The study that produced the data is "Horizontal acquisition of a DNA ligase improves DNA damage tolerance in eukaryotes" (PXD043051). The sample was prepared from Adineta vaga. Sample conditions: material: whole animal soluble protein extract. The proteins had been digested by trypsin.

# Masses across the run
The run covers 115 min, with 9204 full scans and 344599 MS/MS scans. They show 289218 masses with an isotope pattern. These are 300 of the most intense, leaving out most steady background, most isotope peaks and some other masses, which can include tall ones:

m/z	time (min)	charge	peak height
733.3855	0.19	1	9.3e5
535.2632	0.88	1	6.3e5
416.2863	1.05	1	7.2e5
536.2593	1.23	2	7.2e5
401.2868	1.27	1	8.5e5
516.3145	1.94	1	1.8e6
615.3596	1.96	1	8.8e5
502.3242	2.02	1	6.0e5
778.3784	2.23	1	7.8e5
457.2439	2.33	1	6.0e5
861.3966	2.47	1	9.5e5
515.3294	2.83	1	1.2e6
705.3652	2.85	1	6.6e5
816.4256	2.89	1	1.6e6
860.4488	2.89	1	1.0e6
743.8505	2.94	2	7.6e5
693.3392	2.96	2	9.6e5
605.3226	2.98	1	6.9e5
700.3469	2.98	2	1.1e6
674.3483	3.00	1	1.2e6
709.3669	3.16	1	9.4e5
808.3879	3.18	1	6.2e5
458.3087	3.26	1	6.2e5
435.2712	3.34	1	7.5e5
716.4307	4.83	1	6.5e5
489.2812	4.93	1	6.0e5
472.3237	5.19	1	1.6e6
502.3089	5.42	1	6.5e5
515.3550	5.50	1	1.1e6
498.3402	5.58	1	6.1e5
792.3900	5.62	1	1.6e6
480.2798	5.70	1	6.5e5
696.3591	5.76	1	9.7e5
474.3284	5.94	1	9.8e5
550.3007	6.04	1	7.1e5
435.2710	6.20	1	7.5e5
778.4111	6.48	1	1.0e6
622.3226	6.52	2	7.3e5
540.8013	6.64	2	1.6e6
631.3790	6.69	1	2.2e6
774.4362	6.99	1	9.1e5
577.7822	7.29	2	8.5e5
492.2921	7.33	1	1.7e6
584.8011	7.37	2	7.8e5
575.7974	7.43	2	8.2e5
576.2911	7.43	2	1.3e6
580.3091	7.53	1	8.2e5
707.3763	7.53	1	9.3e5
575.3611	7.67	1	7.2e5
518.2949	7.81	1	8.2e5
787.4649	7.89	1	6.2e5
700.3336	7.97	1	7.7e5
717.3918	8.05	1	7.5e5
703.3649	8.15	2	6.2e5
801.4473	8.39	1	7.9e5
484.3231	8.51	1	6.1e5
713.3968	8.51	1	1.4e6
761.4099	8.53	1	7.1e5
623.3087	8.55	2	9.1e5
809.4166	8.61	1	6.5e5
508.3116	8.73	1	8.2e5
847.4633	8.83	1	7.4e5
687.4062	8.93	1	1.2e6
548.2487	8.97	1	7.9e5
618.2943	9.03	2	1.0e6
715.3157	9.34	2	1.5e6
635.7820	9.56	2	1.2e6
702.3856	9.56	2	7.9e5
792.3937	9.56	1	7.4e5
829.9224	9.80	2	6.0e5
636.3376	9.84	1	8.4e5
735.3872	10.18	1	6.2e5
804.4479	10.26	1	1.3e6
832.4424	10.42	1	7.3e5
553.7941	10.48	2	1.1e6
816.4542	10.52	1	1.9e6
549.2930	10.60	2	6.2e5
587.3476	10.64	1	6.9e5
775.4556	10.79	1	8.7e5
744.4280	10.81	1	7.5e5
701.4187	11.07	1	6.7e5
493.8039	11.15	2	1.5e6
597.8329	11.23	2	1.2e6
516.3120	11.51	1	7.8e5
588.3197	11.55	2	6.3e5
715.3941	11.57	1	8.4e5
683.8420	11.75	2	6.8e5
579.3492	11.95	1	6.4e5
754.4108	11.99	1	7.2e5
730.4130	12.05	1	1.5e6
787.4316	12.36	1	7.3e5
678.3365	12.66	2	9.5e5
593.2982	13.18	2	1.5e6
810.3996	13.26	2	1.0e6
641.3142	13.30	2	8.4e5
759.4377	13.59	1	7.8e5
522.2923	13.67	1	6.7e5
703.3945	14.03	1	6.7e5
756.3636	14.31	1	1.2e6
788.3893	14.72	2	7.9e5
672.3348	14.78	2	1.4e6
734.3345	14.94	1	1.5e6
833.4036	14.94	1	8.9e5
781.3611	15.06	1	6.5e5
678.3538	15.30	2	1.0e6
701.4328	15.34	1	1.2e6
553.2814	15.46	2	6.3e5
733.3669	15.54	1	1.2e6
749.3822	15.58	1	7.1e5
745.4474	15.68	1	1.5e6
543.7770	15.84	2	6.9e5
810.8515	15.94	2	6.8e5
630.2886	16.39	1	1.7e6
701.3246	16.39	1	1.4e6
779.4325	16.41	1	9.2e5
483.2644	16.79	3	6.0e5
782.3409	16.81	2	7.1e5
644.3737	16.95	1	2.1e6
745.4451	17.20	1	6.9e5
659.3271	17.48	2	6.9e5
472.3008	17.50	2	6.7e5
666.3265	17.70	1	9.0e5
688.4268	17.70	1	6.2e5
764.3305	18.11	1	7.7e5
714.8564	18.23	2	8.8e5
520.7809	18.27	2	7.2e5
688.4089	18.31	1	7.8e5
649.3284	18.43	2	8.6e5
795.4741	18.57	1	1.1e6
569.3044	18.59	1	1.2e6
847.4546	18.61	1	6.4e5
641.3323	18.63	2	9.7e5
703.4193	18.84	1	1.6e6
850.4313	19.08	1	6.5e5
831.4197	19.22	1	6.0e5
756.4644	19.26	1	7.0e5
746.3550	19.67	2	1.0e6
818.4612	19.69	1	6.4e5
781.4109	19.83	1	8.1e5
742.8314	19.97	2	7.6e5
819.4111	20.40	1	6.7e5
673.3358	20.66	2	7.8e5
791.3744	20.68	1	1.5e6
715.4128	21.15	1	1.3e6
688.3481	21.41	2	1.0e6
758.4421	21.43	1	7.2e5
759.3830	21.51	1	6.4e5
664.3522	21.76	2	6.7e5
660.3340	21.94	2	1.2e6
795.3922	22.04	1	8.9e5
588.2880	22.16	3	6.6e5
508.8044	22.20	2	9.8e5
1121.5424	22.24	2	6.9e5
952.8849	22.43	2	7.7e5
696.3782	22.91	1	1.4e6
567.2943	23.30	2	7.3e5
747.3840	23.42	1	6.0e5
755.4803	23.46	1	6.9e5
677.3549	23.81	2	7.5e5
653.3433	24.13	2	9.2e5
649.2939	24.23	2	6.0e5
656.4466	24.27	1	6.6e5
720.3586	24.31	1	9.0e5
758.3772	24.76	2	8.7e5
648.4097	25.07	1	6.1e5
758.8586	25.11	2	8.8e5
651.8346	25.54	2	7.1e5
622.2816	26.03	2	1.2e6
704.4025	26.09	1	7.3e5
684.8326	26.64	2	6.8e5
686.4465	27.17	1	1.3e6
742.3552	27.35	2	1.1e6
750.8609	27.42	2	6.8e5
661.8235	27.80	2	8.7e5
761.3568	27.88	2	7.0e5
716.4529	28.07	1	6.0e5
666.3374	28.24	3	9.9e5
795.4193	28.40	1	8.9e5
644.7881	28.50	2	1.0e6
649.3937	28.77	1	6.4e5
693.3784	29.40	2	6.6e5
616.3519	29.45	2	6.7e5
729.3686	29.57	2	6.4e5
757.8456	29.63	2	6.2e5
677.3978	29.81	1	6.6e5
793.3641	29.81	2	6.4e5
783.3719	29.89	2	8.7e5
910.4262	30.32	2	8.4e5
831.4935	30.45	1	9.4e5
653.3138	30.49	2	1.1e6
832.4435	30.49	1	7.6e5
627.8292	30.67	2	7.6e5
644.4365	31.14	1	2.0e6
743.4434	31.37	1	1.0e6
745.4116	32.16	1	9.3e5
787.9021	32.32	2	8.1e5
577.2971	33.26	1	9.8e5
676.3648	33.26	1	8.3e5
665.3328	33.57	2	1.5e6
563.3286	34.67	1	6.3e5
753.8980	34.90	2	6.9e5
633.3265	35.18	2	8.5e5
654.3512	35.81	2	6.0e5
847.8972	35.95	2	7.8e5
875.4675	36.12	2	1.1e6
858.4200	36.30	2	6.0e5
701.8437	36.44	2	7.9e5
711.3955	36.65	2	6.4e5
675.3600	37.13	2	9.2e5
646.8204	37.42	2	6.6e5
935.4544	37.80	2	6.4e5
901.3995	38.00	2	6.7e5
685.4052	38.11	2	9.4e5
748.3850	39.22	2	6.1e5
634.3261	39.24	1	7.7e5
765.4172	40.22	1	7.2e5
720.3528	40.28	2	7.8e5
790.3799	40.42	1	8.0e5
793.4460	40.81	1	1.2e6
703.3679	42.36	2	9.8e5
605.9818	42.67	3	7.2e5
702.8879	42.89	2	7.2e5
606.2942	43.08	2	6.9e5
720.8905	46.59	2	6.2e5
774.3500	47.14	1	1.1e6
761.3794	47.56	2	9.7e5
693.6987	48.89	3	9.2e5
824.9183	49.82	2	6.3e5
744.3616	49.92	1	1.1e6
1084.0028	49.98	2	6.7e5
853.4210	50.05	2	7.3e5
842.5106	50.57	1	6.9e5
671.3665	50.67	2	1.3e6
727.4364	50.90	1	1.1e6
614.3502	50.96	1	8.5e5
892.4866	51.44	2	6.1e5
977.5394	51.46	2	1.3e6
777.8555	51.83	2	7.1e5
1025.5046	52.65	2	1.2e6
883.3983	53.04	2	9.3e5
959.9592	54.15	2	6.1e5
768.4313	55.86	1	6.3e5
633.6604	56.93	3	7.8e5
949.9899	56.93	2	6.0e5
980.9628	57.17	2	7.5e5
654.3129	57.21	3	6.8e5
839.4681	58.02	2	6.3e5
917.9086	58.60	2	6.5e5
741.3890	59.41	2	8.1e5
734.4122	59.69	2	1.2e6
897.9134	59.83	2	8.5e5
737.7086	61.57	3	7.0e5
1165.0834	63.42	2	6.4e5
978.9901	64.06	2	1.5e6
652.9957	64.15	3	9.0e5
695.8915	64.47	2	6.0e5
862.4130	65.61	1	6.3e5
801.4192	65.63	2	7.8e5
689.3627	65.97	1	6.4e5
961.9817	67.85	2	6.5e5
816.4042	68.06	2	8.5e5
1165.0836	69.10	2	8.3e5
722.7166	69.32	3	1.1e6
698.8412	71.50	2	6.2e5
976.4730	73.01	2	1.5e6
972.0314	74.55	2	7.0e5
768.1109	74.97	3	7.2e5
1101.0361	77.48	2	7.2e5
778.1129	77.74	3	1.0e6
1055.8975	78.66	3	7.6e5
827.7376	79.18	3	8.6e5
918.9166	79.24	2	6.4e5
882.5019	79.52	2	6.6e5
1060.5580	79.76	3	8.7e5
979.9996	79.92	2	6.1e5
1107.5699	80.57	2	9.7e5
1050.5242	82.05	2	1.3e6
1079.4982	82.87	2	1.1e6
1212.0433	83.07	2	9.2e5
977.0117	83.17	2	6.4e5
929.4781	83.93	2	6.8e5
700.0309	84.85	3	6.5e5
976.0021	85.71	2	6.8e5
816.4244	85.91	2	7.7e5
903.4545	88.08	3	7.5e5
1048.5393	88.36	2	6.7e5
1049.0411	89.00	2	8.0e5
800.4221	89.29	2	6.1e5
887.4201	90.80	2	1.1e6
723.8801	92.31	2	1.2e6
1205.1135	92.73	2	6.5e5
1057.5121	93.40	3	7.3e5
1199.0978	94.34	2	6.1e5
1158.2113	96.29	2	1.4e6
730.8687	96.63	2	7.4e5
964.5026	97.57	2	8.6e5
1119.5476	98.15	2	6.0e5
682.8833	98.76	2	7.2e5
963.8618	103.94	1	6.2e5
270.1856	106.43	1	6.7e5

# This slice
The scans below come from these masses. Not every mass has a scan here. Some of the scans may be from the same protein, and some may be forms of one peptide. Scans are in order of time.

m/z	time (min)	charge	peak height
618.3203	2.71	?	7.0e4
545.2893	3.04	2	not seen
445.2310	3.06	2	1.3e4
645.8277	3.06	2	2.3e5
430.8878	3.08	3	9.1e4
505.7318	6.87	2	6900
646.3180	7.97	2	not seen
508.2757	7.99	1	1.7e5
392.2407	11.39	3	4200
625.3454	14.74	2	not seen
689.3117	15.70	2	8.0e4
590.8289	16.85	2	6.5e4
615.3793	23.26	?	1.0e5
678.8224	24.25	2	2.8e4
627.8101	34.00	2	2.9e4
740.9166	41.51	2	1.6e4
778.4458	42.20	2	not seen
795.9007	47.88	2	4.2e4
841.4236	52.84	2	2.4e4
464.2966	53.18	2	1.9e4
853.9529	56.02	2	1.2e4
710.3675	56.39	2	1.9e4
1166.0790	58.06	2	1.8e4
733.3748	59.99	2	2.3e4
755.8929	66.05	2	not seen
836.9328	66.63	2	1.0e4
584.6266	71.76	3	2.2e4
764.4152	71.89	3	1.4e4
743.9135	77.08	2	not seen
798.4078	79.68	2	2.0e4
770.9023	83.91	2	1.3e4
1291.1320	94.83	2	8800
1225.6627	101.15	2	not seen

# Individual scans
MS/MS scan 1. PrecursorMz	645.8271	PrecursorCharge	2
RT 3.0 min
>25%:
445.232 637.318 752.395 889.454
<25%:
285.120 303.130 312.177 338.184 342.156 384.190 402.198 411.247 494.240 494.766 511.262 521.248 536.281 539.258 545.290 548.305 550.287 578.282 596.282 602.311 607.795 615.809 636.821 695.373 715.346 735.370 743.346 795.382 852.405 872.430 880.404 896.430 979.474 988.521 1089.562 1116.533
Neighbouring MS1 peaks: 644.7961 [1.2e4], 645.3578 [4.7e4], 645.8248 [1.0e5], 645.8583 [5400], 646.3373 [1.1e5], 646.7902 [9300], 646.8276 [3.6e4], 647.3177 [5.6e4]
Matches: {"SNTVHGFHVHR": "secure, 99%"}
Ion assignments: 285.120 [b3-H2O], 303.130 [b3], 312.177 [y2], 338.184 [internal-TVH], 342.156 [internal-HGF], 384.190 [b4-H2O], 402.198 [b4], 411.247 [y3], 445.232 [y7++], 494.766 [y8++], 511.262 [a5], 521.248 [b5-H2O], 536.281 [y9-H2O++], 539.258 [b5], 545.290 [y9++], 548.305 [y4], 596.282 [b6], 602.311 [y10++], 636.821 [precursor-H2O++], 637.318 [precursor-NH3++], 695.373 [y5], 735.370 [y6-NH3], 743.346 [b7], 752.395 [y6], 872.430 [y7-NH3], 880.404 [b8], 889.454 [y7], 979.474 [b9], 988.521 [y8], 1089.562 [y9], 1116.533 [b10]

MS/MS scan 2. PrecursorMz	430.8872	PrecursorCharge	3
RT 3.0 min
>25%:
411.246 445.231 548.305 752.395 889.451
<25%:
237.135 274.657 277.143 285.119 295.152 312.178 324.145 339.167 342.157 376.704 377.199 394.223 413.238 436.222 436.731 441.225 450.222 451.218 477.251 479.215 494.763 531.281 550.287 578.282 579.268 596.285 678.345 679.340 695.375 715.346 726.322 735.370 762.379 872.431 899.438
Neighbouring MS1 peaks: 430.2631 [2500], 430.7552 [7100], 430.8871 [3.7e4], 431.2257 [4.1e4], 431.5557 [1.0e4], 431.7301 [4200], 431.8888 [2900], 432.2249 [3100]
The same neutral mass as scan 1, at another charge and at about the same time. Shared peaks include that scan's y2, y3, y4, y5, y6, y7, y7++ and y8++.
Matches: {"SNTVHGFHVHR": "secure, 99%"}
Ion assignments: 237.135 [internal-VH], 274.657 [y4++], 285.119 [b3-H2O], 295.152 [y2-NH3], 312.178 [y2], 342.157 [internal-HGF], 376.704 [y6++], 394.223 [y3-NH3], 411.246 [y3], 441.225 [internal-VHGF], 445.231 [y7++], 479.215 [internal-HGFH], 494.763 [y8++], 531.281 [y4-NH3], 548.305 [y4], 596.285 [b6], 678.345 [y5-NH3], 695.375 [y5], 726.322 [b7-NH3], 735.370 [y6-NH3], 752.395 [y6], 872.431 [y7-NH3], 889.451 [y7]

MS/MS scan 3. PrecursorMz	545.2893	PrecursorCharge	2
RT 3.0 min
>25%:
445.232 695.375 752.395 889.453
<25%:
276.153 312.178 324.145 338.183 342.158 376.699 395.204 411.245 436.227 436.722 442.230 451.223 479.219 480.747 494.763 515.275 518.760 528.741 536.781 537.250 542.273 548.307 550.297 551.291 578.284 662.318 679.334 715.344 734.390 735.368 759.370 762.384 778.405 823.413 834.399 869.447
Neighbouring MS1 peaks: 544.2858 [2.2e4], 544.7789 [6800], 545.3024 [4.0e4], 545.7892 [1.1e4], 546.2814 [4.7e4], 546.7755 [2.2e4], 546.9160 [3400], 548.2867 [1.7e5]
Relative to scan 1, this peptide measures about 201.08 Da lighter. Recurring here: scan 1's y2, y3, y4, y5, y6, y7, y7++ and y8++. Moved by the same mass: that scan's b5 to 338.183 (b3 here), b6 to 395.204 (b4 here), b7 to 542.273 (b5 here), b8 to 679.334 (b6 here), b9 to 778.405 (b7 here).
Matches: {"TVHGFHVHR": "secure, 99%"}
Ion assignments: 312.178 [y2], 338.183 [b3], 342.158 [internal-HGF], 376.699 [y6++], 395.204 [b4], 411.245 [y3], 436.722 [y7-NH3++], 445.232 [y7++], 479.219 [internal-HGFH], 494.763 [y8++], 536.781 [precursor-NH3++], 542.273 [b5], 548.307 [y4], 679.334 [b6], 695.375 [y5], 735.368 [y6-NH3], 752.395 [y6], 778.405 [b7], 889.453 [y7]

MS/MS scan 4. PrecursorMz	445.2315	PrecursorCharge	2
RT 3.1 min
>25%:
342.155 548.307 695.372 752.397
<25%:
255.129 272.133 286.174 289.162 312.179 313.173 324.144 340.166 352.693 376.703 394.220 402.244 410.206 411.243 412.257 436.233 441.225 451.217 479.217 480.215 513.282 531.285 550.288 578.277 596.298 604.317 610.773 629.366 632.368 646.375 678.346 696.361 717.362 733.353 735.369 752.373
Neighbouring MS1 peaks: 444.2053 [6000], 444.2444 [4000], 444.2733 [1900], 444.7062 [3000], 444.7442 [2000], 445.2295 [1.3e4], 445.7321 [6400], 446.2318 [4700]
Relative to scan 3, the neutral mass is about 200.12 Da lighter. The peaks in common include scan 3's y2, y3, y4, y5, y6 and y6++. Shifted by that mass: scan 3's b5 to 342.155 (b3 here), b6 to 479.217 (b4 here), b7 to 578.277 (b5 here).
Matches: {"HGFHVHR": "secure, 98%"}
Ion assignments: 312.179 [y2], 324.144 [b3-H2O], 342.155 [b3], 376.703 [y6++], 394.220 [y3-NH3], 411.243 [y3], 436.233 [precursor-H2O++], 441.225 [internal-GFHV], 479.217 [b4], 531.285 [y4-NH3], 548.307 [y4], 550.288 [a5], 578.277 [b5], 678.346 [y5-NH3], 695.372 [y5], 735.369 [y6-NH3], 752.397 [y6]

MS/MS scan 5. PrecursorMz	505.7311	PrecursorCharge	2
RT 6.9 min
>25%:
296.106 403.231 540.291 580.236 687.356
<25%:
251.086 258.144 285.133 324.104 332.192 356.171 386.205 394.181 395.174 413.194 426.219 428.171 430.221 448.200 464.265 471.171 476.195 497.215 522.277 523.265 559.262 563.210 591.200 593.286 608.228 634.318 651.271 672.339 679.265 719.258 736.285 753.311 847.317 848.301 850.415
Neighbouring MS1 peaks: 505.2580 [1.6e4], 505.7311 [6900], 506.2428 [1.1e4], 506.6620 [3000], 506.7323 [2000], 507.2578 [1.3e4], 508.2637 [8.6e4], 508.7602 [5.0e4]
Matches: {"C[Carbamidomethyl]YFHAGQK": "secure, 99%"}
Ion assignments: 258.144 [y2-NH3], 285.133 [internal-FH], 296.106 [a2], 324.104 [b2], 332.192 [y3], 356.171 [internal-FHA], 386.205 [y4-NH3], 394.181 [internal-HAGQ], 403.231 [y4], 413.194 [internal-FHAG], 448.200 [internal-YFH], 471.171 [b3], 497.215 [precursor-NH3++], 523.265 [y5-NH3], 540.291 [y5], 580.236 [a4], 608.228 [b4], 651.271 [a5], 679.265 [b5], 687.356 [y6], 736.285 [b6], 847.317 [b7-NH3], 850.415 [y7]

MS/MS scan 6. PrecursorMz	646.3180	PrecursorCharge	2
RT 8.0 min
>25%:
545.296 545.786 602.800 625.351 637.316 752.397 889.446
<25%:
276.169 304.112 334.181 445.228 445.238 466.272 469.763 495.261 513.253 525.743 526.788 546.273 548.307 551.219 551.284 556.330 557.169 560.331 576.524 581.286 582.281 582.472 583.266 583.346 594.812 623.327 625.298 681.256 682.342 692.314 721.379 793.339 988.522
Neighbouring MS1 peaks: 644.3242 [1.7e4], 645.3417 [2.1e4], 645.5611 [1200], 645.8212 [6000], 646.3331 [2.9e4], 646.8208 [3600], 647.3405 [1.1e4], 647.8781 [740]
Relative to scan 2, this peptide measures about 0.98 Da heavier. The peaks in common include scan 2's y4, y6, y7 and y7++.
Matches: {"SN[Deamidated]TVHGFHVHR": "secure, 98%"}
Ion assignments: 304.112 [b3], 445.228 [y7++], 545.296 [y9++], 548.307 [y4], 602.800 [y10++], 637.316 [precursor-H2O++], 752.397 [y6], 889.446 [y7], 988.522 [y8]

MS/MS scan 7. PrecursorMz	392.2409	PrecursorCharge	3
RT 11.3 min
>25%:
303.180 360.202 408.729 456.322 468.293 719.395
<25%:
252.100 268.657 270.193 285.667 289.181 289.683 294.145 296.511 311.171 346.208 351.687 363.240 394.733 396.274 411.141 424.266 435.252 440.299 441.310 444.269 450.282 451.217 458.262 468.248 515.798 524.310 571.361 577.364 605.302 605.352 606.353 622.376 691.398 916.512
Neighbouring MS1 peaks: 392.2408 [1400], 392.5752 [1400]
Matches: {"RLPTHNPVIK": "secure, 99%"}
Ion assignments: 270.193 [b2], 303.180 [b5++], 311.171 [internal-NPV], 351.687 [b6-NH3++], 360.202 [b6++], 408.729 [b7++], 440.299 [a4], 450.282 [b4-H2O], 456.322 [y4], 458.262 [b8++], 468.293 [b4], 605.352 [b5], 691.398 [a6], 719.395 [b6]

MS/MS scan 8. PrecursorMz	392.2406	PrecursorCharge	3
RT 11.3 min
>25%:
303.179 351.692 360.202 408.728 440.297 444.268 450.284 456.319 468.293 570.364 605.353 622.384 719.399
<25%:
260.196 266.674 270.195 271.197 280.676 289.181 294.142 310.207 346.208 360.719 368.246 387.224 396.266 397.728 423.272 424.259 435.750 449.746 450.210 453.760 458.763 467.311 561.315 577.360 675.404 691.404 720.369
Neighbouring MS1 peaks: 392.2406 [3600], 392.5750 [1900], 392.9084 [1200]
Same precursor as scan 7 and at about the same time. Recurring here: that scan's b2, b4, b5, b5++, b6, b6++, b7++ and y4.
Matches: {"RLPTHNPVIK": "secure, 99%"}
Ion assignments: 260.196 [y2], 270.195 [b2], 303.179 [b5++], 351.692 [b6-NH3++], 360.202 [b6++], 408.728 [b7++], 424.259 [internal-NPVI], 440.297 [a4], 449.746 [b8-NH3++], 450.210 [internal-PTHN], 450.284 [b4-H2O], 456.319 [y4], 468.293 [b4], 570.364 [y5], 577.360 [a5], 605.353 [b5], 691.404 [a6], 719.399 [b6]

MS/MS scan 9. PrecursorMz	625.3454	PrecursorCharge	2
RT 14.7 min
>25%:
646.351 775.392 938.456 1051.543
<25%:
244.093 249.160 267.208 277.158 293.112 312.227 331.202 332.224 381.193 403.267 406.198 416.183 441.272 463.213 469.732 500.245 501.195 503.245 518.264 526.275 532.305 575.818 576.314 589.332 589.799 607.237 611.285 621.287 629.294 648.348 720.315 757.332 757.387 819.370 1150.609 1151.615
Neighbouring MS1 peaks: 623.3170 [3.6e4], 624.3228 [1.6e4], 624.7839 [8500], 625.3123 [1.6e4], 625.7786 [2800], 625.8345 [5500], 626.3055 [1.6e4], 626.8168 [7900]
Matches: no peptide assigned

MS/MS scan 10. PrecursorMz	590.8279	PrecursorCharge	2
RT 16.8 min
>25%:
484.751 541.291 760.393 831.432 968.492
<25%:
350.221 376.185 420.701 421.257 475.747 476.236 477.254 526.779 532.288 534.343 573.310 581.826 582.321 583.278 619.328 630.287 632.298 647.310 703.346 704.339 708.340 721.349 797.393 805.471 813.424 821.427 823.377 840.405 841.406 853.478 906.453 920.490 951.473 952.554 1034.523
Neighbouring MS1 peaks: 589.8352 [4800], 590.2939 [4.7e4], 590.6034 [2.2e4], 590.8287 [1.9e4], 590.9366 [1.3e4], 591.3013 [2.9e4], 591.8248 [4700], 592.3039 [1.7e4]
Matches: {"VLHAIRDDGGK": "secure, 99%"}
Ion assignments: 350.221 [b3], 376.185 [y4], 421.257 [b4], 475.747 [y9-H2O++], 476.236 [y9-NH3++], 484.751 [y9++], 532.288 [y10-H2O++], 534.343 [b5], 541.291 [y10++], 581.826 [precursor-H2O++], 582.321 [precursor-NH3++], 630.287 [y6-NH3], 647.310 [y6], 760.393 [y7], 805.471 [b7], 813.424 [y8-H2O], 831.432 [y8], 920.490 [b8], 951.473 [y9-NH3], 968.492 [y9], 1034.523 [b10]

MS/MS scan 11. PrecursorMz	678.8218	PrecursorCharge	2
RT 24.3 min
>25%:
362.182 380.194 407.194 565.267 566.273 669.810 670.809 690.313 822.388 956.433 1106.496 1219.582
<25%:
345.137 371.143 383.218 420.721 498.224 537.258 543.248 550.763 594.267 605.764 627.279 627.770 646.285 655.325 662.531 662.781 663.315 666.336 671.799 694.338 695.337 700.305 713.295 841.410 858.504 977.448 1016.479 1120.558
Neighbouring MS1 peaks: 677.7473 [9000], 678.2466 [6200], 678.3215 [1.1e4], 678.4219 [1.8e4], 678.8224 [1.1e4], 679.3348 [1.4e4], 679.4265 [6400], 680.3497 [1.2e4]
Matches: {"HLEWQQQMEK": "secure, 99%"}
Ion assignments: 362.182 [b3-H2O], 380.194 [b3], 407.194 [y3], 566.273 [b4], 605.764 [b9++], 646.285 [y5-NH3], 663.315 [y5], 666.336 [a5], 669.810 [precursor-H2O++], 694.338 [b5], 822.388 [b6], 977.448 [y7], 1106.496 [y8], 1219.582 [y9]

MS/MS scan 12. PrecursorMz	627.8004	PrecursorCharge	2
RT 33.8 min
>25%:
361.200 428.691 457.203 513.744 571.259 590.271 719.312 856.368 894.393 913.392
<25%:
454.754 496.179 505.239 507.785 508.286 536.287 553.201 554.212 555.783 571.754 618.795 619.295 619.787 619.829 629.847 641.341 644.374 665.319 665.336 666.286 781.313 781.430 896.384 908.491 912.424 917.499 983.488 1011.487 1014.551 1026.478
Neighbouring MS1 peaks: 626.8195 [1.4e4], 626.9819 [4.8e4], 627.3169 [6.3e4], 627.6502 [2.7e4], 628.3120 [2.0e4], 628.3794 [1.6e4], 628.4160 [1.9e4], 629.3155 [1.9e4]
Matches: {"LDIGHENDWR": "secure, 99%"}
Ion assignments: 361.200 [y2], 428.691 [y6++], 457.203 [y7++], 496.179 [internal-HEND], 508.286 [a5], 513.744 [y8++], 536.287 [b5], 571.259 [y9++], 590.271 [y4], 618.795 [precursor-H2O++], 619.295 [precursor-NH3++], 665.319 [b6], 719.312 [y5], 856.368 [y6], 894.393 [b8], 913.392 [y7], 1026.478 [y8]

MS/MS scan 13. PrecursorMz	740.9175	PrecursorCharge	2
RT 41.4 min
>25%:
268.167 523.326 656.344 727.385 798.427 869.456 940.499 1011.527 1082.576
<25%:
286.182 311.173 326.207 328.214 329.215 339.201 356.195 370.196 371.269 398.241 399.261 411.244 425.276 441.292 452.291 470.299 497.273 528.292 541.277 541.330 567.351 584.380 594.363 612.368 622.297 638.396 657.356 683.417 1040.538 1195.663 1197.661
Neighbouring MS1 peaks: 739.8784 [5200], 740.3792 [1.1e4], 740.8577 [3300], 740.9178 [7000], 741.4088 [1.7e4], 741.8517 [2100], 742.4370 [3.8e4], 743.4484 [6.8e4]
Matches: {"ATLLAAAAAAQQQPR": "secure, 99%"}
Ion assignments: 268.167 [b3-H2O], 371.269 [a4], 399.261 [b4], 452.291 [b5-H2O], 470.299 [b5], 523.326 [b6-H2O], 528.292 [y4], 541.330 [b6], 584.380 [a7], 594.363 [b7-H2O], 612.368 [b7], 656.344 [y5], 683.417 [b8], 727.385 [y6], 798.427 [y7], 869.456 [y8], 940.499 [y9], 1011.527 [y10], 1082.576 [y11], 1195.663 [y12]

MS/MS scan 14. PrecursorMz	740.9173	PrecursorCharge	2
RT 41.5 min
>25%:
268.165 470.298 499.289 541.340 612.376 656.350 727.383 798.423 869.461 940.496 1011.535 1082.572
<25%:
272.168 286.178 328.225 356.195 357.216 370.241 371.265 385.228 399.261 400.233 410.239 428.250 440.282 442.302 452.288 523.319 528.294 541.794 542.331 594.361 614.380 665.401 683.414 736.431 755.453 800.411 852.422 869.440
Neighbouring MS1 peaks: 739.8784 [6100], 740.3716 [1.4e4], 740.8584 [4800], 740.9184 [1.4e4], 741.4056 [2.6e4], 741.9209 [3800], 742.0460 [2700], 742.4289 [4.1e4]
The same precursor as scan 13 and at about the same time. Shared peaks include that scan's y4, y5, y6, y7, y8, y9, y10 and y11.
Matches: {"ATLLAAAAAAQQQPR": "secure, 99%"}
Ion assignments: 268.165 [b3-H2O], 272.168 [y2], 286.178 [b3], 328.225 [internal-TLL], 371.265 [a4], 399.261 [b4], 400.233 [y3], 442.302 [a5], 452.288 [b5-H2O], 470.298 [b5], 523.319 [b6-H2O], 528.294 [y4], 541.340 [b6], 541.794 [y11++], 594.361 [b7-H2O], 612.376 [b7], 656.350 [y5], 665.401 [b8-H2O], 683.414 [b8], 727.383 [y6], 736.431 [b9-H2O], 798.423 [y7], 852.422 [y8-NH3], 869.461 [y8], 940.496 [y9], 1011.535 [y10], 1082.572 [y11]

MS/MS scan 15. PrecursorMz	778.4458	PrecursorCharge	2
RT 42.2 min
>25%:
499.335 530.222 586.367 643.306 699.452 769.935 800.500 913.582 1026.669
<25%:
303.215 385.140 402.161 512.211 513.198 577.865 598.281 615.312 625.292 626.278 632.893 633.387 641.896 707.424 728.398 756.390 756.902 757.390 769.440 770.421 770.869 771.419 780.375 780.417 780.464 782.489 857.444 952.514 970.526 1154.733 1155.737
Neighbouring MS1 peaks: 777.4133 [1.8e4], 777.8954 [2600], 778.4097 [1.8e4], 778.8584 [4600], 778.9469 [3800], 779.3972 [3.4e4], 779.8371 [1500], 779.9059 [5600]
Matches: {"SGEQQILTLSPVKR": "secure, 99%"}
Ion assignments: 303.215 [y2], 385.140 [b4-NH3], 402.161 [b4], 499.335 [y4], 512.211 [b5-H2O], 513.198 [b5-NH3], 530.222 [b5], 577.865 [y10++], 586.367 [y5], 615.312 [a6], 625.292 [b6-H2O], 626.278 [b6-NH3], 632.893 [y11-H2O++], 633.387 [y11-NH3++], 641.896 [y11++], 643.306 [b6], 699.452 [y6], 728.398 [a7], 756.390 [b7], 769.440 [precursor-H2O++], 769.935 [precursor-NH3++], 782.489 [y7-H2O], 800.500 [y7], 857.444 [b8], 913.582 [y8], 952.514 [b9-H2O], 970.526 [b9], 1026.669 [y9], 1154.733 [y10]

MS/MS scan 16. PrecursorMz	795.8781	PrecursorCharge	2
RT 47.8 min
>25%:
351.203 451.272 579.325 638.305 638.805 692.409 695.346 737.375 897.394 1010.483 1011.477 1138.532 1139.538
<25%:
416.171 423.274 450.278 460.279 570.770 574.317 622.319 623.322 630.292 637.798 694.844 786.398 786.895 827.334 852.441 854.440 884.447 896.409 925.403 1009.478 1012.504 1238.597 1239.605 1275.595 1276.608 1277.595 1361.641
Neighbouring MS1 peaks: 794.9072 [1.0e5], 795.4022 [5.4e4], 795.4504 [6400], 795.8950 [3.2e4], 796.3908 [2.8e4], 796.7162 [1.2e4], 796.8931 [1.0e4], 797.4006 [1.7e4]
Matches: {"TQADYQFYNAELK": "probable, 90%"}
Ion assignments: 416.171 [b4], 460.279 [y4], 574.317 [y5], 737.375 [y6], 884.447 [y7], 1012.504 [y8], 1361.641 [y11]

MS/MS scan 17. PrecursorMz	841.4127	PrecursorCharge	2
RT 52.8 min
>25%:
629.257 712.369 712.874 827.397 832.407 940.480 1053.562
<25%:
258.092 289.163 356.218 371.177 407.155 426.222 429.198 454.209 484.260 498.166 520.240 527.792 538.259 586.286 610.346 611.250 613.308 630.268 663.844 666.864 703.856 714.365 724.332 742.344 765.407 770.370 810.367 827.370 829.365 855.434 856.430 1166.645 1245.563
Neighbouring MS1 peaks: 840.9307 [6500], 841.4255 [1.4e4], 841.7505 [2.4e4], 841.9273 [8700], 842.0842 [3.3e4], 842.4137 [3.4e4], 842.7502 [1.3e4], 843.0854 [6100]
Matches: {"EEPC[Carbamidomethyl]ILLGC[Carbamidomethyl]ALHNR": "secure, 99%"}
Ion assignments: 258.092 [internal-PC[Carbamidomethyl]], 289.163 [y2], 371.177 [internal-PC[Carbamidomethyl]I], 426.222 [y3], 484.260 [internal-PC[Carbamidomethyl]IL], 498.166 [b4-H2O], 610.346 [y5], 611.250 [b5-H2O], 629.257 [b5], 663.844 [y11++], 703.856 [y12-NH3++], 712.369 [y12++], 712.874 [y12++ isotope], 724.332 [b6-H2O], 742.344 [b6], 770.370 [y6], 810.367 [y7-NH3], 827.397 [y7], 832.407 [precursor-H2O++], 855.434 [b7], 940.480 [y8], 1053.562 [y9], 1166.645 [y10]

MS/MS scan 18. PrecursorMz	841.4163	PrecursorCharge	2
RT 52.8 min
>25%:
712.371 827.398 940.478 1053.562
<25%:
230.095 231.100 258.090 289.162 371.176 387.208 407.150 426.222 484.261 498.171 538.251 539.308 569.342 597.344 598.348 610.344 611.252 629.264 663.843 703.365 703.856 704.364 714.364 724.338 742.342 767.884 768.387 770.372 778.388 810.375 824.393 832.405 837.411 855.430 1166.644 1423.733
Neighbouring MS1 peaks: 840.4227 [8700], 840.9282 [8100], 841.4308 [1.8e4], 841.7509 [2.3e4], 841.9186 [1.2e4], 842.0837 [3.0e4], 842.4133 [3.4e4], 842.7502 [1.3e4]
The same precursor as scan 17 and at about the same time. Recurring here: scan 17's y5, y6, y7, y8, y9, y10, y11++ and y12++.
Matches: {"EEPC[Carbamidomethyl]ILLGC[Carbamidomethyl]ALHNR": "secure, 99%"}
Ion assignments: 230.095 [internal-PC[Carbamidomethyl]-CO], 231.100 [a2], 258.090 [internal-PC[Carbamidomethyl]], 289.162 [y2], 371.176 [internal-PC[Carbamidomethyl]I], 387.208 [internal-C[Carbamidomethyl]IL], 426.222 [y3], 484.261 [internal-PC[Carbamidomethyl]IL], 498.171 [b4-H2O], 539.308 [y4], 597.344 [internal-PC[Carbamidomethyl]ILL], 610.344 [y5], 611.252 [b5-H2O], 629.264 [b5], 663.843 [y11++], 703.856 [y12-NH3++], 704.364 [y12-NH3++ isotope], 712.371 [y12++], 724.338 [b6-H2O], 742.342 [b6], 767.884 [y13-H2O++], 768.387 [y13-NH3++], 770.372 [y6], 810.375 [y7-NH3], 827.398 [y7], 832.405 [precursor-H2O++], 837.411 [b7-H2O], 855.430 [b7], 940.478 [y8], 1053.562 [y9], 1166.644 [y10], 1423.733 [y12]

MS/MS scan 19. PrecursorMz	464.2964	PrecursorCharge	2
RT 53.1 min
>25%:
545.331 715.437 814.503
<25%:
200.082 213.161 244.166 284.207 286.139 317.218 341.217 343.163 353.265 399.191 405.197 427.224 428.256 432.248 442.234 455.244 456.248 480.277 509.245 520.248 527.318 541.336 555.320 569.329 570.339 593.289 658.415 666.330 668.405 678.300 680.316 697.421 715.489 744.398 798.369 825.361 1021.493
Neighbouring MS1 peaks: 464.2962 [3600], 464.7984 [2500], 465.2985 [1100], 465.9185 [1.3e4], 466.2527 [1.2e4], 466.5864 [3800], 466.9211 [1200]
Matches: {"IVGIIDGLK": "uncertain, 50%", "IVGLIDGLK": "uncertain, 50%"}
The I/L forms fit the peaks equally well.
Ion assignments, taking the likeliest candidate: 213.161 [b2], 286.139 [internal-IDG], 317.218 [y3], 432.248 [y4], 527.318 [y5-H2O], 545.331 [y5], 658.415 [y6], 668.405 [b7], 697.421 [y7-H2O], 715.437 [y7], 814.503 [y8]

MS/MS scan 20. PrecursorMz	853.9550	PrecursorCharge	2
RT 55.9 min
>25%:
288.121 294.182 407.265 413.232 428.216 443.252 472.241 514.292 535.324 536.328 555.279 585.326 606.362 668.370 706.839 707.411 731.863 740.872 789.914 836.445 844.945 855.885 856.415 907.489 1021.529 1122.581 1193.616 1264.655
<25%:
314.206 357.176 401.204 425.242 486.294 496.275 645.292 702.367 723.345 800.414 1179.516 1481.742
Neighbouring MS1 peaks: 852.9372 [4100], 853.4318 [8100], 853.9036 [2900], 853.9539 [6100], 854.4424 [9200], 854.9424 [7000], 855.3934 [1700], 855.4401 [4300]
Matches: {"LISEAATNAETAQIFK": "secure, 99%"}
Ion assignments: 288.121 [internal-SEA], 294.182 [y2], 314.206 [b3], 401.204 [internal-ISEA], 407.265 [y3], 425.242 [b4-H2O], 443.252 [b4], 486.294 [a5], 496.275 [b5-H2O], 514.292 [b5], 535.324 [y4], 585.326 [b6], 606.362 [y5], 707.411 [y6], 731.863 [y14-H2O++], 740.872 [y14++], 800.414 [b8], 836.445 [y7], 844.945 [precursor-H2O++], 907.489 [y8], 1021.529 [y9], 1122.581 [y10], 1193.616 [y11], 1264.655 [y12]

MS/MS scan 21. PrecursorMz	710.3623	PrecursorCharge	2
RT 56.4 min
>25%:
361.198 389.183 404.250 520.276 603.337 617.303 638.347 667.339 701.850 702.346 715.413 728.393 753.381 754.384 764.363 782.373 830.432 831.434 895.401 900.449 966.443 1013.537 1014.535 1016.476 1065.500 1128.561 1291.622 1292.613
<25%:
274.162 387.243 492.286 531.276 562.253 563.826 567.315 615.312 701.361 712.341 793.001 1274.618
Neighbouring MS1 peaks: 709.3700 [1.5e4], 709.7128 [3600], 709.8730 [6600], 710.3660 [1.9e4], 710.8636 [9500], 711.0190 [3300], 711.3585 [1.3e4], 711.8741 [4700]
Matches: {"KYDLFDAYSGIK": "secure, 99%"}
Ion assignments: 389.183 [b3-H2O], 404.250 [y4], 492.286 [a4], 520.276 [b4], 567.315 [y5], 638.347 [y6], 667.339 [b5], 701.361 [precursor-H2O++], 701.850 [precursor-NH3++], 702.346 [precursor-NH3++ isotope], 753.381 [y7], 754.384 [a6], 764.363 [b6-H2O], 782.373 [b6], 900.449 [y8], 1013.537 [y9], 1016.476 [b8], 1128.561 [y10], 1291.622 [y11]

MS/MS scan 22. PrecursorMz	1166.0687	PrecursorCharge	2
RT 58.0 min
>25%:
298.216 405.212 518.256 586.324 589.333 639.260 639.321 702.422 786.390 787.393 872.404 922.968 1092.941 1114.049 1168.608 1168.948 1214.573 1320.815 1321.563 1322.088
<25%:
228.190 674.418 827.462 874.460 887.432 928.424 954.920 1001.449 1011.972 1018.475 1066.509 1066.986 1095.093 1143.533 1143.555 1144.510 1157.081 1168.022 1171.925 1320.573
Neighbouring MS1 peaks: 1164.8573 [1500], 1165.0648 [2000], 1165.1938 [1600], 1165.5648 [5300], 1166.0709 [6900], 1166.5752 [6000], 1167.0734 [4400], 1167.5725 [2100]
Matches: {"VVVQYLGDENVAEEFPHGNSK": "probable, 90%"}
Ion assignments: 298.216 [b3], 405.212 [y4], 589.333 [b5], 639.321 [y6], 702.422 [b6], 786.390 [y7], 874.460 [b8], 1066.986 [y19++], 1157.081 [precursor-H2O++], 1214.573 [y11]

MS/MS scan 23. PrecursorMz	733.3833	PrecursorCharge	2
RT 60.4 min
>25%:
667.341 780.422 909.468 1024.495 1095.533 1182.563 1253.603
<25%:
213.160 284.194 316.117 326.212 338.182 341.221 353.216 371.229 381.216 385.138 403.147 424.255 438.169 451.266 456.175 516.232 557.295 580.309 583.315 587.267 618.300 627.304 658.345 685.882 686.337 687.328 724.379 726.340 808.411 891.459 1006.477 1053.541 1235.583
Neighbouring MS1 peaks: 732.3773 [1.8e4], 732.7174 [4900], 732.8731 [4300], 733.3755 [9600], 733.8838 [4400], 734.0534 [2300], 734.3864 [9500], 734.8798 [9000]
Matches: {"LVASADEISELYR": "secure, 99%"}
Ion assignments: 213.160 [b2], 284.194 [b3], 316.117 [internal-ADE], 338.182 [y2], 353.216 [b4-H2O], 371.229 [b4], 403.147 [internal-SADE], 424.255 [b5-H2O], 451.266 [y3], 557.295 [b6], 580.309 [y4], 618.300 [y11-H2O++], 627.304 [y11++], 658.345 [a7], 667.341 [y5], 686.337 [b7], 724.379 [precursor-H2O++], 780.422 [y6], 891.459 [y7-H2O], 909.468 [y7], 1006.477 [y8-H2O], 1024.495 [y8], 1095.533 [y9], 1182.563 [y10], 1235.583 [y11-H2O], 1253.603 [y11]

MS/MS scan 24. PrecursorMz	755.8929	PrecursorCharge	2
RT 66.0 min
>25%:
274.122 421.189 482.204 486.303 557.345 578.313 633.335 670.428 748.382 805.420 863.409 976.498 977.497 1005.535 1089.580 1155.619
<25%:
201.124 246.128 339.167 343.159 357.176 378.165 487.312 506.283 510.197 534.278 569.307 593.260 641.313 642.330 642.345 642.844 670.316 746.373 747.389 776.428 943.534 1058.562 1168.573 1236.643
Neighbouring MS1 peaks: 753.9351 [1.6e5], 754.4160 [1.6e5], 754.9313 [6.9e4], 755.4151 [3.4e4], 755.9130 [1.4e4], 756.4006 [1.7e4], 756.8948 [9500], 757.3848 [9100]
Matches: {"C[Carbamidomethyl]LFIIDSEGNTLK at M+1": "probable, 85%", "none of these": "outside chance, 15%"}
Ion assignments: 246.128 [a2], 274.122 [b2], 421.189 [b3], 506.283 [a4], 534.278 [b4], 746.373 [precursor-H2O++], 748.382 [y7], 863.409 [y8], 976.498 [y9], 977.497 [y9 isotope], 1089.580 [y10], 1236.643 [y11]

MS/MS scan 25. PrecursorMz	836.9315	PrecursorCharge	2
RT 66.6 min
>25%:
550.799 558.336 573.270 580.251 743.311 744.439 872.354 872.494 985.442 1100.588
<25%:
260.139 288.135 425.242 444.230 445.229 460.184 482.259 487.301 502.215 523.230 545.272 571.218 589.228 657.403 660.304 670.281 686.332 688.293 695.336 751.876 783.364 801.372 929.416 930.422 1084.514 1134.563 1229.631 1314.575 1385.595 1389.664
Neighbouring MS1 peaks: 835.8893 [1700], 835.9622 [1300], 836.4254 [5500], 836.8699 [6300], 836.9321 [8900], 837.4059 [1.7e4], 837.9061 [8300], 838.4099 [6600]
Matches: {"GLVC[Propionamide]EPM[Oxidation]QAVAAQLR": "outside chance, 35%", "none of these": "favoured, 65%"}
Ion assignments: 444.230 [b4], 487.301 [y4], 545.272 [a5], 550.799 [y10++], 558.336 [y5], 573.270 [b5], 657.403 [y6], 751.876 [y13++], 1100.588 [y10], 1229.631 [y11]

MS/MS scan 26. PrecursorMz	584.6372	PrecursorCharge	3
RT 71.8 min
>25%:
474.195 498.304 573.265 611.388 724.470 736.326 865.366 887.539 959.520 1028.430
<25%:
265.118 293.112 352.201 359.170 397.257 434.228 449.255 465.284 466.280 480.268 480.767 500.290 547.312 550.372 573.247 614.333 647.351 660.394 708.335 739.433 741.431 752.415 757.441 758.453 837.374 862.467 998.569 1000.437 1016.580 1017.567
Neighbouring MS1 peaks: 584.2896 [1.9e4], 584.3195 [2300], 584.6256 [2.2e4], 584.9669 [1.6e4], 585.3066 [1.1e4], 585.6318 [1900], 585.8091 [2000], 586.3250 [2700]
Matches: {"RSDDVYEYILTHLK": "secure, 99%"}
Ion assignments: 265.118 [internal-YE-CO], 293.112 [internal-YE], 352.201 [internal-LTH], 359.170 [b3], 397.257 [y3], 465.284 [internal-ILTH], 474.195 [b4], 498.304 [y4], 573.265 [b5], 611.388 [y5], 708.335 [a6], 724.470 [y6], 736.326 [b6], 837.374 [a7], 865.366 [b7], 887.539 [y7], 998.569 [y8-H2O], 1000.437 [a8], 1016.580 [y8], 1028.430 [b8]

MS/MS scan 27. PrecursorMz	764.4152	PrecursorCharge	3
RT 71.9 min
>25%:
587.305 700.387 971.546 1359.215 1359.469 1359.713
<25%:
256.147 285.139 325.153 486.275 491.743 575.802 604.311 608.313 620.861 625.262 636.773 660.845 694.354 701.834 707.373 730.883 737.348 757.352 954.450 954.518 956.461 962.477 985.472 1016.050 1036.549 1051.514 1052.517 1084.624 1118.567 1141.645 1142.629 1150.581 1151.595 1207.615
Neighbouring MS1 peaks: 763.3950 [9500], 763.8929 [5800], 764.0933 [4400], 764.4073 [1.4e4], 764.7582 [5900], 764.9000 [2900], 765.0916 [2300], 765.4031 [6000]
Matches: {"TANLHIDSAQVGIGTLLFHQR": "probable, 90%"}
Ion assignments: 486.275 [y8++], 575.802 [b11++], 587.305 [y4], 604.311 [b12++], 620.861 [y11++], 660.845 [b13++], 700.387 [y5], 730.883 [b15-H2O++], 954.518 [y8-NH3], 971.546 [y8], 1051.514 [b10], 1052.517 [b10 isotope], 1084.624 [y9], 1141.645 [y10], 1150.581 [b11], 1207.615 [b12], 1359.713 [b14-H2O]

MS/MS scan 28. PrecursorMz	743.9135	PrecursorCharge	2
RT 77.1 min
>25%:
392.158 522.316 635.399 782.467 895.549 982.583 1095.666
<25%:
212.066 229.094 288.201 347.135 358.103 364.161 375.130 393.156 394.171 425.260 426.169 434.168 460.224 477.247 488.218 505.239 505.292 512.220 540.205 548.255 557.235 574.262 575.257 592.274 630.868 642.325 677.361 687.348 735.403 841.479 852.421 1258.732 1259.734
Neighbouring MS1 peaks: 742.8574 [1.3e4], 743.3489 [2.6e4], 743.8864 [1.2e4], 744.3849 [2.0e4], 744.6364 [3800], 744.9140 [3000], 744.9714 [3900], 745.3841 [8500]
Matches: {"NNYLSIFLPHLR": "secure, 99%"}
Ion assignments: 212.066 [b2-NH3], 229.094 [b2], 288.201 [y2], 364.161 [a3], 375.130 [b3-NH3], 392.158 [b3], 425.260 [y3], 477.247 [a4], 488.218 [b4-NH3], 505.239 [b4], 505.292 [y4-NH3], 522.316 [y4], 574.262 [b5-H2O], 592.274 [b5], 635.399 [y5], 687.348 [b6-H2O], 735.403 [precursor-NH3++], 782.467 [y6], 852.421 [b7], 895.549 [y7], 982.583 [y8], 1095.666 [y9], 1258.732 [y10], 1259.734 [y10 isotope]

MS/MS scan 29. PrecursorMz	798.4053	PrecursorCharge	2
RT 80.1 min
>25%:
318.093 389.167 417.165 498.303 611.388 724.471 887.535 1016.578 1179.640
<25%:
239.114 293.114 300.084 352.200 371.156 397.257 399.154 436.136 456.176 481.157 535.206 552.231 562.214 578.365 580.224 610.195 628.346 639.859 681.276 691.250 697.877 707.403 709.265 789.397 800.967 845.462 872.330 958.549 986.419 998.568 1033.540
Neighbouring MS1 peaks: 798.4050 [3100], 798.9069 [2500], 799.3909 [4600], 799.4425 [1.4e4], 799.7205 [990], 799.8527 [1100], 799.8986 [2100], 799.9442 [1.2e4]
Relative to scan 26, this peptide measures about 156.09 Da lighter. The peaks in common include scan 26's y3, y4, y5, y6, y7 and y8. Shifted by that mass: that scan's b4 to 318.093 (b3 here), b5 to 417.165 (b4 here), b6 to 580.224 (b5 here), b7 to 709.265 (b6 here), b8 to 872.330 (b7 here).
Matches: {"SDDVYEYILTHLK": "secure, 99%"}
Ion assignments: 239.114 [internal-TH], 293.114 [internal-YE], 300.084 [b3-H2O], 318.093 [b3], 352.200 [internal-LTH], 389.167 [a4], 397.257 [y3], 399.154 [b4-H2O], 417.165 [b4], 456.176 [internal-YEY], 498.303 [y4], 552.231 [a5], 562.214 [b5-H2O], 580.224 [b5], 611.388 [y5], 639.859 [y10++], 681.276 [a6], 691.250 [b6-H2O], 709.265 [b6], 724.471 [y6], 789.397 [precursor-H2O++], 872.330 [b7], 887.535 [y7], 998.568 [y8-H2O], 1016.578 [y8], 1179.640 [y9]

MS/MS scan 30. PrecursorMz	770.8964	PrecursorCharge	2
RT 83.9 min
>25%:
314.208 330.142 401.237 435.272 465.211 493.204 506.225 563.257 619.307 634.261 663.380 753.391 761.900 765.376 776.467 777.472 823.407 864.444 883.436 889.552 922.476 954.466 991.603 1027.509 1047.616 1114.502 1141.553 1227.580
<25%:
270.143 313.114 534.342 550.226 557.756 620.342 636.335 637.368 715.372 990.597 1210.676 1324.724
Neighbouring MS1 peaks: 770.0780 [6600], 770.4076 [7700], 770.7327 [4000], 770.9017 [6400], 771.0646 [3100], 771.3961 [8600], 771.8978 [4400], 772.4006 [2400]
Matches: {"SLLLC[Carbamidomethyl]ADMLTFTR": "probable, 90%"}
Ion assignments: 314.208 [b3], 557.756 [y9++], 620.342 [y5-NH3], 637.368 [y5], 761.900 [precursor-H2O++], 883.436 [y7], 954.466 [y8], 1114.502 [y9], 1227.580 [y10]
Apparently also in the isolation window: TNNYGTLIEVFIR (2+), giving 330.142 [b3], 435.272 [y3], 493.204 [b4], 534.342 [y4], 550.226 [b5], 663.380 [y5], 776.467 [y6], 889.552 [y7], 990.597 [y8], 1047.616 [y9], 1210.676 [y10], 1324.724 [y11]

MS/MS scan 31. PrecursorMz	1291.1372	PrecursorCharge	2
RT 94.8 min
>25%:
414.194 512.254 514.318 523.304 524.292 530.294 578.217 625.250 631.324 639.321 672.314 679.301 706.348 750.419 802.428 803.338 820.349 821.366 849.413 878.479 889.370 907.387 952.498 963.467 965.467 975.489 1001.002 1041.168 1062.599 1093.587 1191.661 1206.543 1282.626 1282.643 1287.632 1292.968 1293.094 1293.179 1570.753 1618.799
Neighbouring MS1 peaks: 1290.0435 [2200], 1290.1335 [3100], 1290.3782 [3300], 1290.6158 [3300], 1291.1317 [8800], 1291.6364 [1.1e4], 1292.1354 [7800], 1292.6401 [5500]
Matches: not identified

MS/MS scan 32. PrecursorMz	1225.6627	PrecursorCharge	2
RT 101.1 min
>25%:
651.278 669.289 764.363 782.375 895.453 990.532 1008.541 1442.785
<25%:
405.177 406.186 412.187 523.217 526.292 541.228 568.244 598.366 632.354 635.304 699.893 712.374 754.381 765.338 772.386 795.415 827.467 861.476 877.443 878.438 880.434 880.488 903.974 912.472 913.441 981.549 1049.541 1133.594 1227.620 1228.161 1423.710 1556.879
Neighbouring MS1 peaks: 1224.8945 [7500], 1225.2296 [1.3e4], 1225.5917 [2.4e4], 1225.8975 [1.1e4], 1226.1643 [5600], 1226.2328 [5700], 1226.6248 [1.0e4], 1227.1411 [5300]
Matches: {"TYFEQIILPLVDTDLGSWVLK": "probable, 90%"}
Ion assignments: 405.177 [internal-FEQ], 412.187 [b3], 523.217 [b4-H2O], 541.228 [b4], 568.244 [internal-YFEQ], 651.278 [b5-H2O], 669.289 [b5], 754.381 [a6], 764.363 [b6-H2O], 765.338 [b6-NH3], 782.375 [b6], 877.443 [b7-H2O], 878.438 [b7-NH3], 895.453 [b7], 990.532 [b8-H2O], 1008.541 [b8], 1133.594 [y10], 1442.785 [y13]

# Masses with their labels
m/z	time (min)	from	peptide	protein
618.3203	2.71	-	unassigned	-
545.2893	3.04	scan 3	TVHGFHVHR	Superoxide dismutase [Cu-Zn] (A0A814JWY1)
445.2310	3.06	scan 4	HGFHVHR	Superoxide dismutase [Cu-Zn] (A0A814JWY1)
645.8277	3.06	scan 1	SNTVHGFHVHR	Superoxide dismutase [Cu-Zn] (A0A814JWY1)
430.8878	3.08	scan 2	SNTVHGFHVHR	Superoxide dismutase [Cu-Zn] (A0A814JWY1)
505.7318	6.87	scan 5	C[Carbamidomethyl]YFHAGQK	Uncharacterized protein (A0A813UKH8)
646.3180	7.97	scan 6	SN[Deamidated]TVHGFHVHR	Superoxide dismutase [Cu-Zn] (A0A814JWY1)
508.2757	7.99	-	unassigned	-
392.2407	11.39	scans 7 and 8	RLPTHNPVIK	Uncharacterized protein (A0A813UKH8)
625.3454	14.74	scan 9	unassigned	-
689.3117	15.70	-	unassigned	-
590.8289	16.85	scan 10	VLHAIRDDGGK	Superoxide dismutase [Cu-Zn] (A0A814JWY1)
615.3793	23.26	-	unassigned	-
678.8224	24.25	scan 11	HLEWQQQMEK	Uncharacterized protein (A0A813UKH8)
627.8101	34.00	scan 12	LDIGHENDWR	Uncharacterized protein (A0A813UKH8)
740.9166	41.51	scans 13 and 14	ATLLAAAAAAQQQPR	Uncharacterized protein (A0A813UKH8)
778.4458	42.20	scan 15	SGEQQILTLSPVKR	Uncharacterized protein (A0A813UKH8)
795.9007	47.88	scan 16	TQADYQFYNAELK	Uncharacterized protein (A0A813UKH8)
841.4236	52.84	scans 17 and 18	EEPC[Carbamidomethyl]ILLGC[Carbamidomethyl]ALHNR	Uncharacterized protein (A0A813UKH8)
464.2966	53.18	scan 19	IVGIIDGLK (I or L uncertain)	Superoxide dismutase [Cu-Zn] (A0A814JWY1)
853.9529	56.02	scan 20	LISEAATNAETAQIFK	Uncharacterized protein (A0A813UKH8)
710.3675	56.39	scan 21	KYDLFDAYSGIK	Uncharacterized protein (A0A813UKH8)
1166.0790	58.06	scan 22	VVVQYLGDENVAEEFPHGNSK	Uncharacterized protein (A0A813UKH8)
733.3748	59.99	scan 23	LVASADEISELYR	Uncharacterized protein (A0A813UKH8)
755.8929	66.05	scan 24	C[Carbamidomethyl]LFIIDSEGNTLK at M+1	Uncharacterized protein (A0A813UKH8)
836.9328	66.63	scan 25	GLVC[Propionamide]EPM[Oxidation]QAVAAQLR (only a guess)	Uncharacterized protein (A0A813UKH8), if the peptide is right
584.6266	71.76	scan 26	RSDDVYEYILTHLK	Uncharacterized protein (A0A813UKH8)
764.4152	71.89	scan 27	TANLHIDSAQVGIGTLLFHQR	Superoxide dismutase [Cu-Zn] (A0A814JWY1)
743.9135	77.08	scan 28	NNYLSIFLPHLR	Uncharacterized protein (A0A813UKH8)
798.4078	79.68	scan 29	SDDVYEYILTHLK	Uncharacterized protein (A0A813UKH8)
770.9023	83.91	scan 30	SLLLC[Carbamidomethyl]ADMLTFTR	Uncharacterized protein (A0A813UKH8)
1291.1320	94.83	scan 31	unassigned	-
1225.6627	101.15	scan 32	TYFEQIILPLVDTDLGSWVLK	Uncharacterized protein (A0A813UKH8)

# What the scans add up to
- Scans 1, 2, 3, 4, 6, 10, 19 and 27: 6 peptides of Superoxide dismutase [Cu-Zn] (EDS130_LOCUS11797, A0A814JWY1, Adineta ricciae). These scans cover residues 24-44, 52-71 and 145-155 of its 205 residues.
- Scans 5, 7, 8, 11, 12, 13, 14, 15, 16, 17, 18, 20, 21, 22, 23, 24, 26, 28, 29, 30 and 32: 18 peptides of Uncharacterized protein (BJG266_LOCUS8792, A0A813UKH8, Adineta steineri). These scans cover residues 48-57, 70-79, 81-88, 110-130, 147-162, 242-254, 327-354, 364-388, 410-435, 450-482, 588-601, 637-651 and 829-838 of its 1236 residues. Scan 25 may belong here too.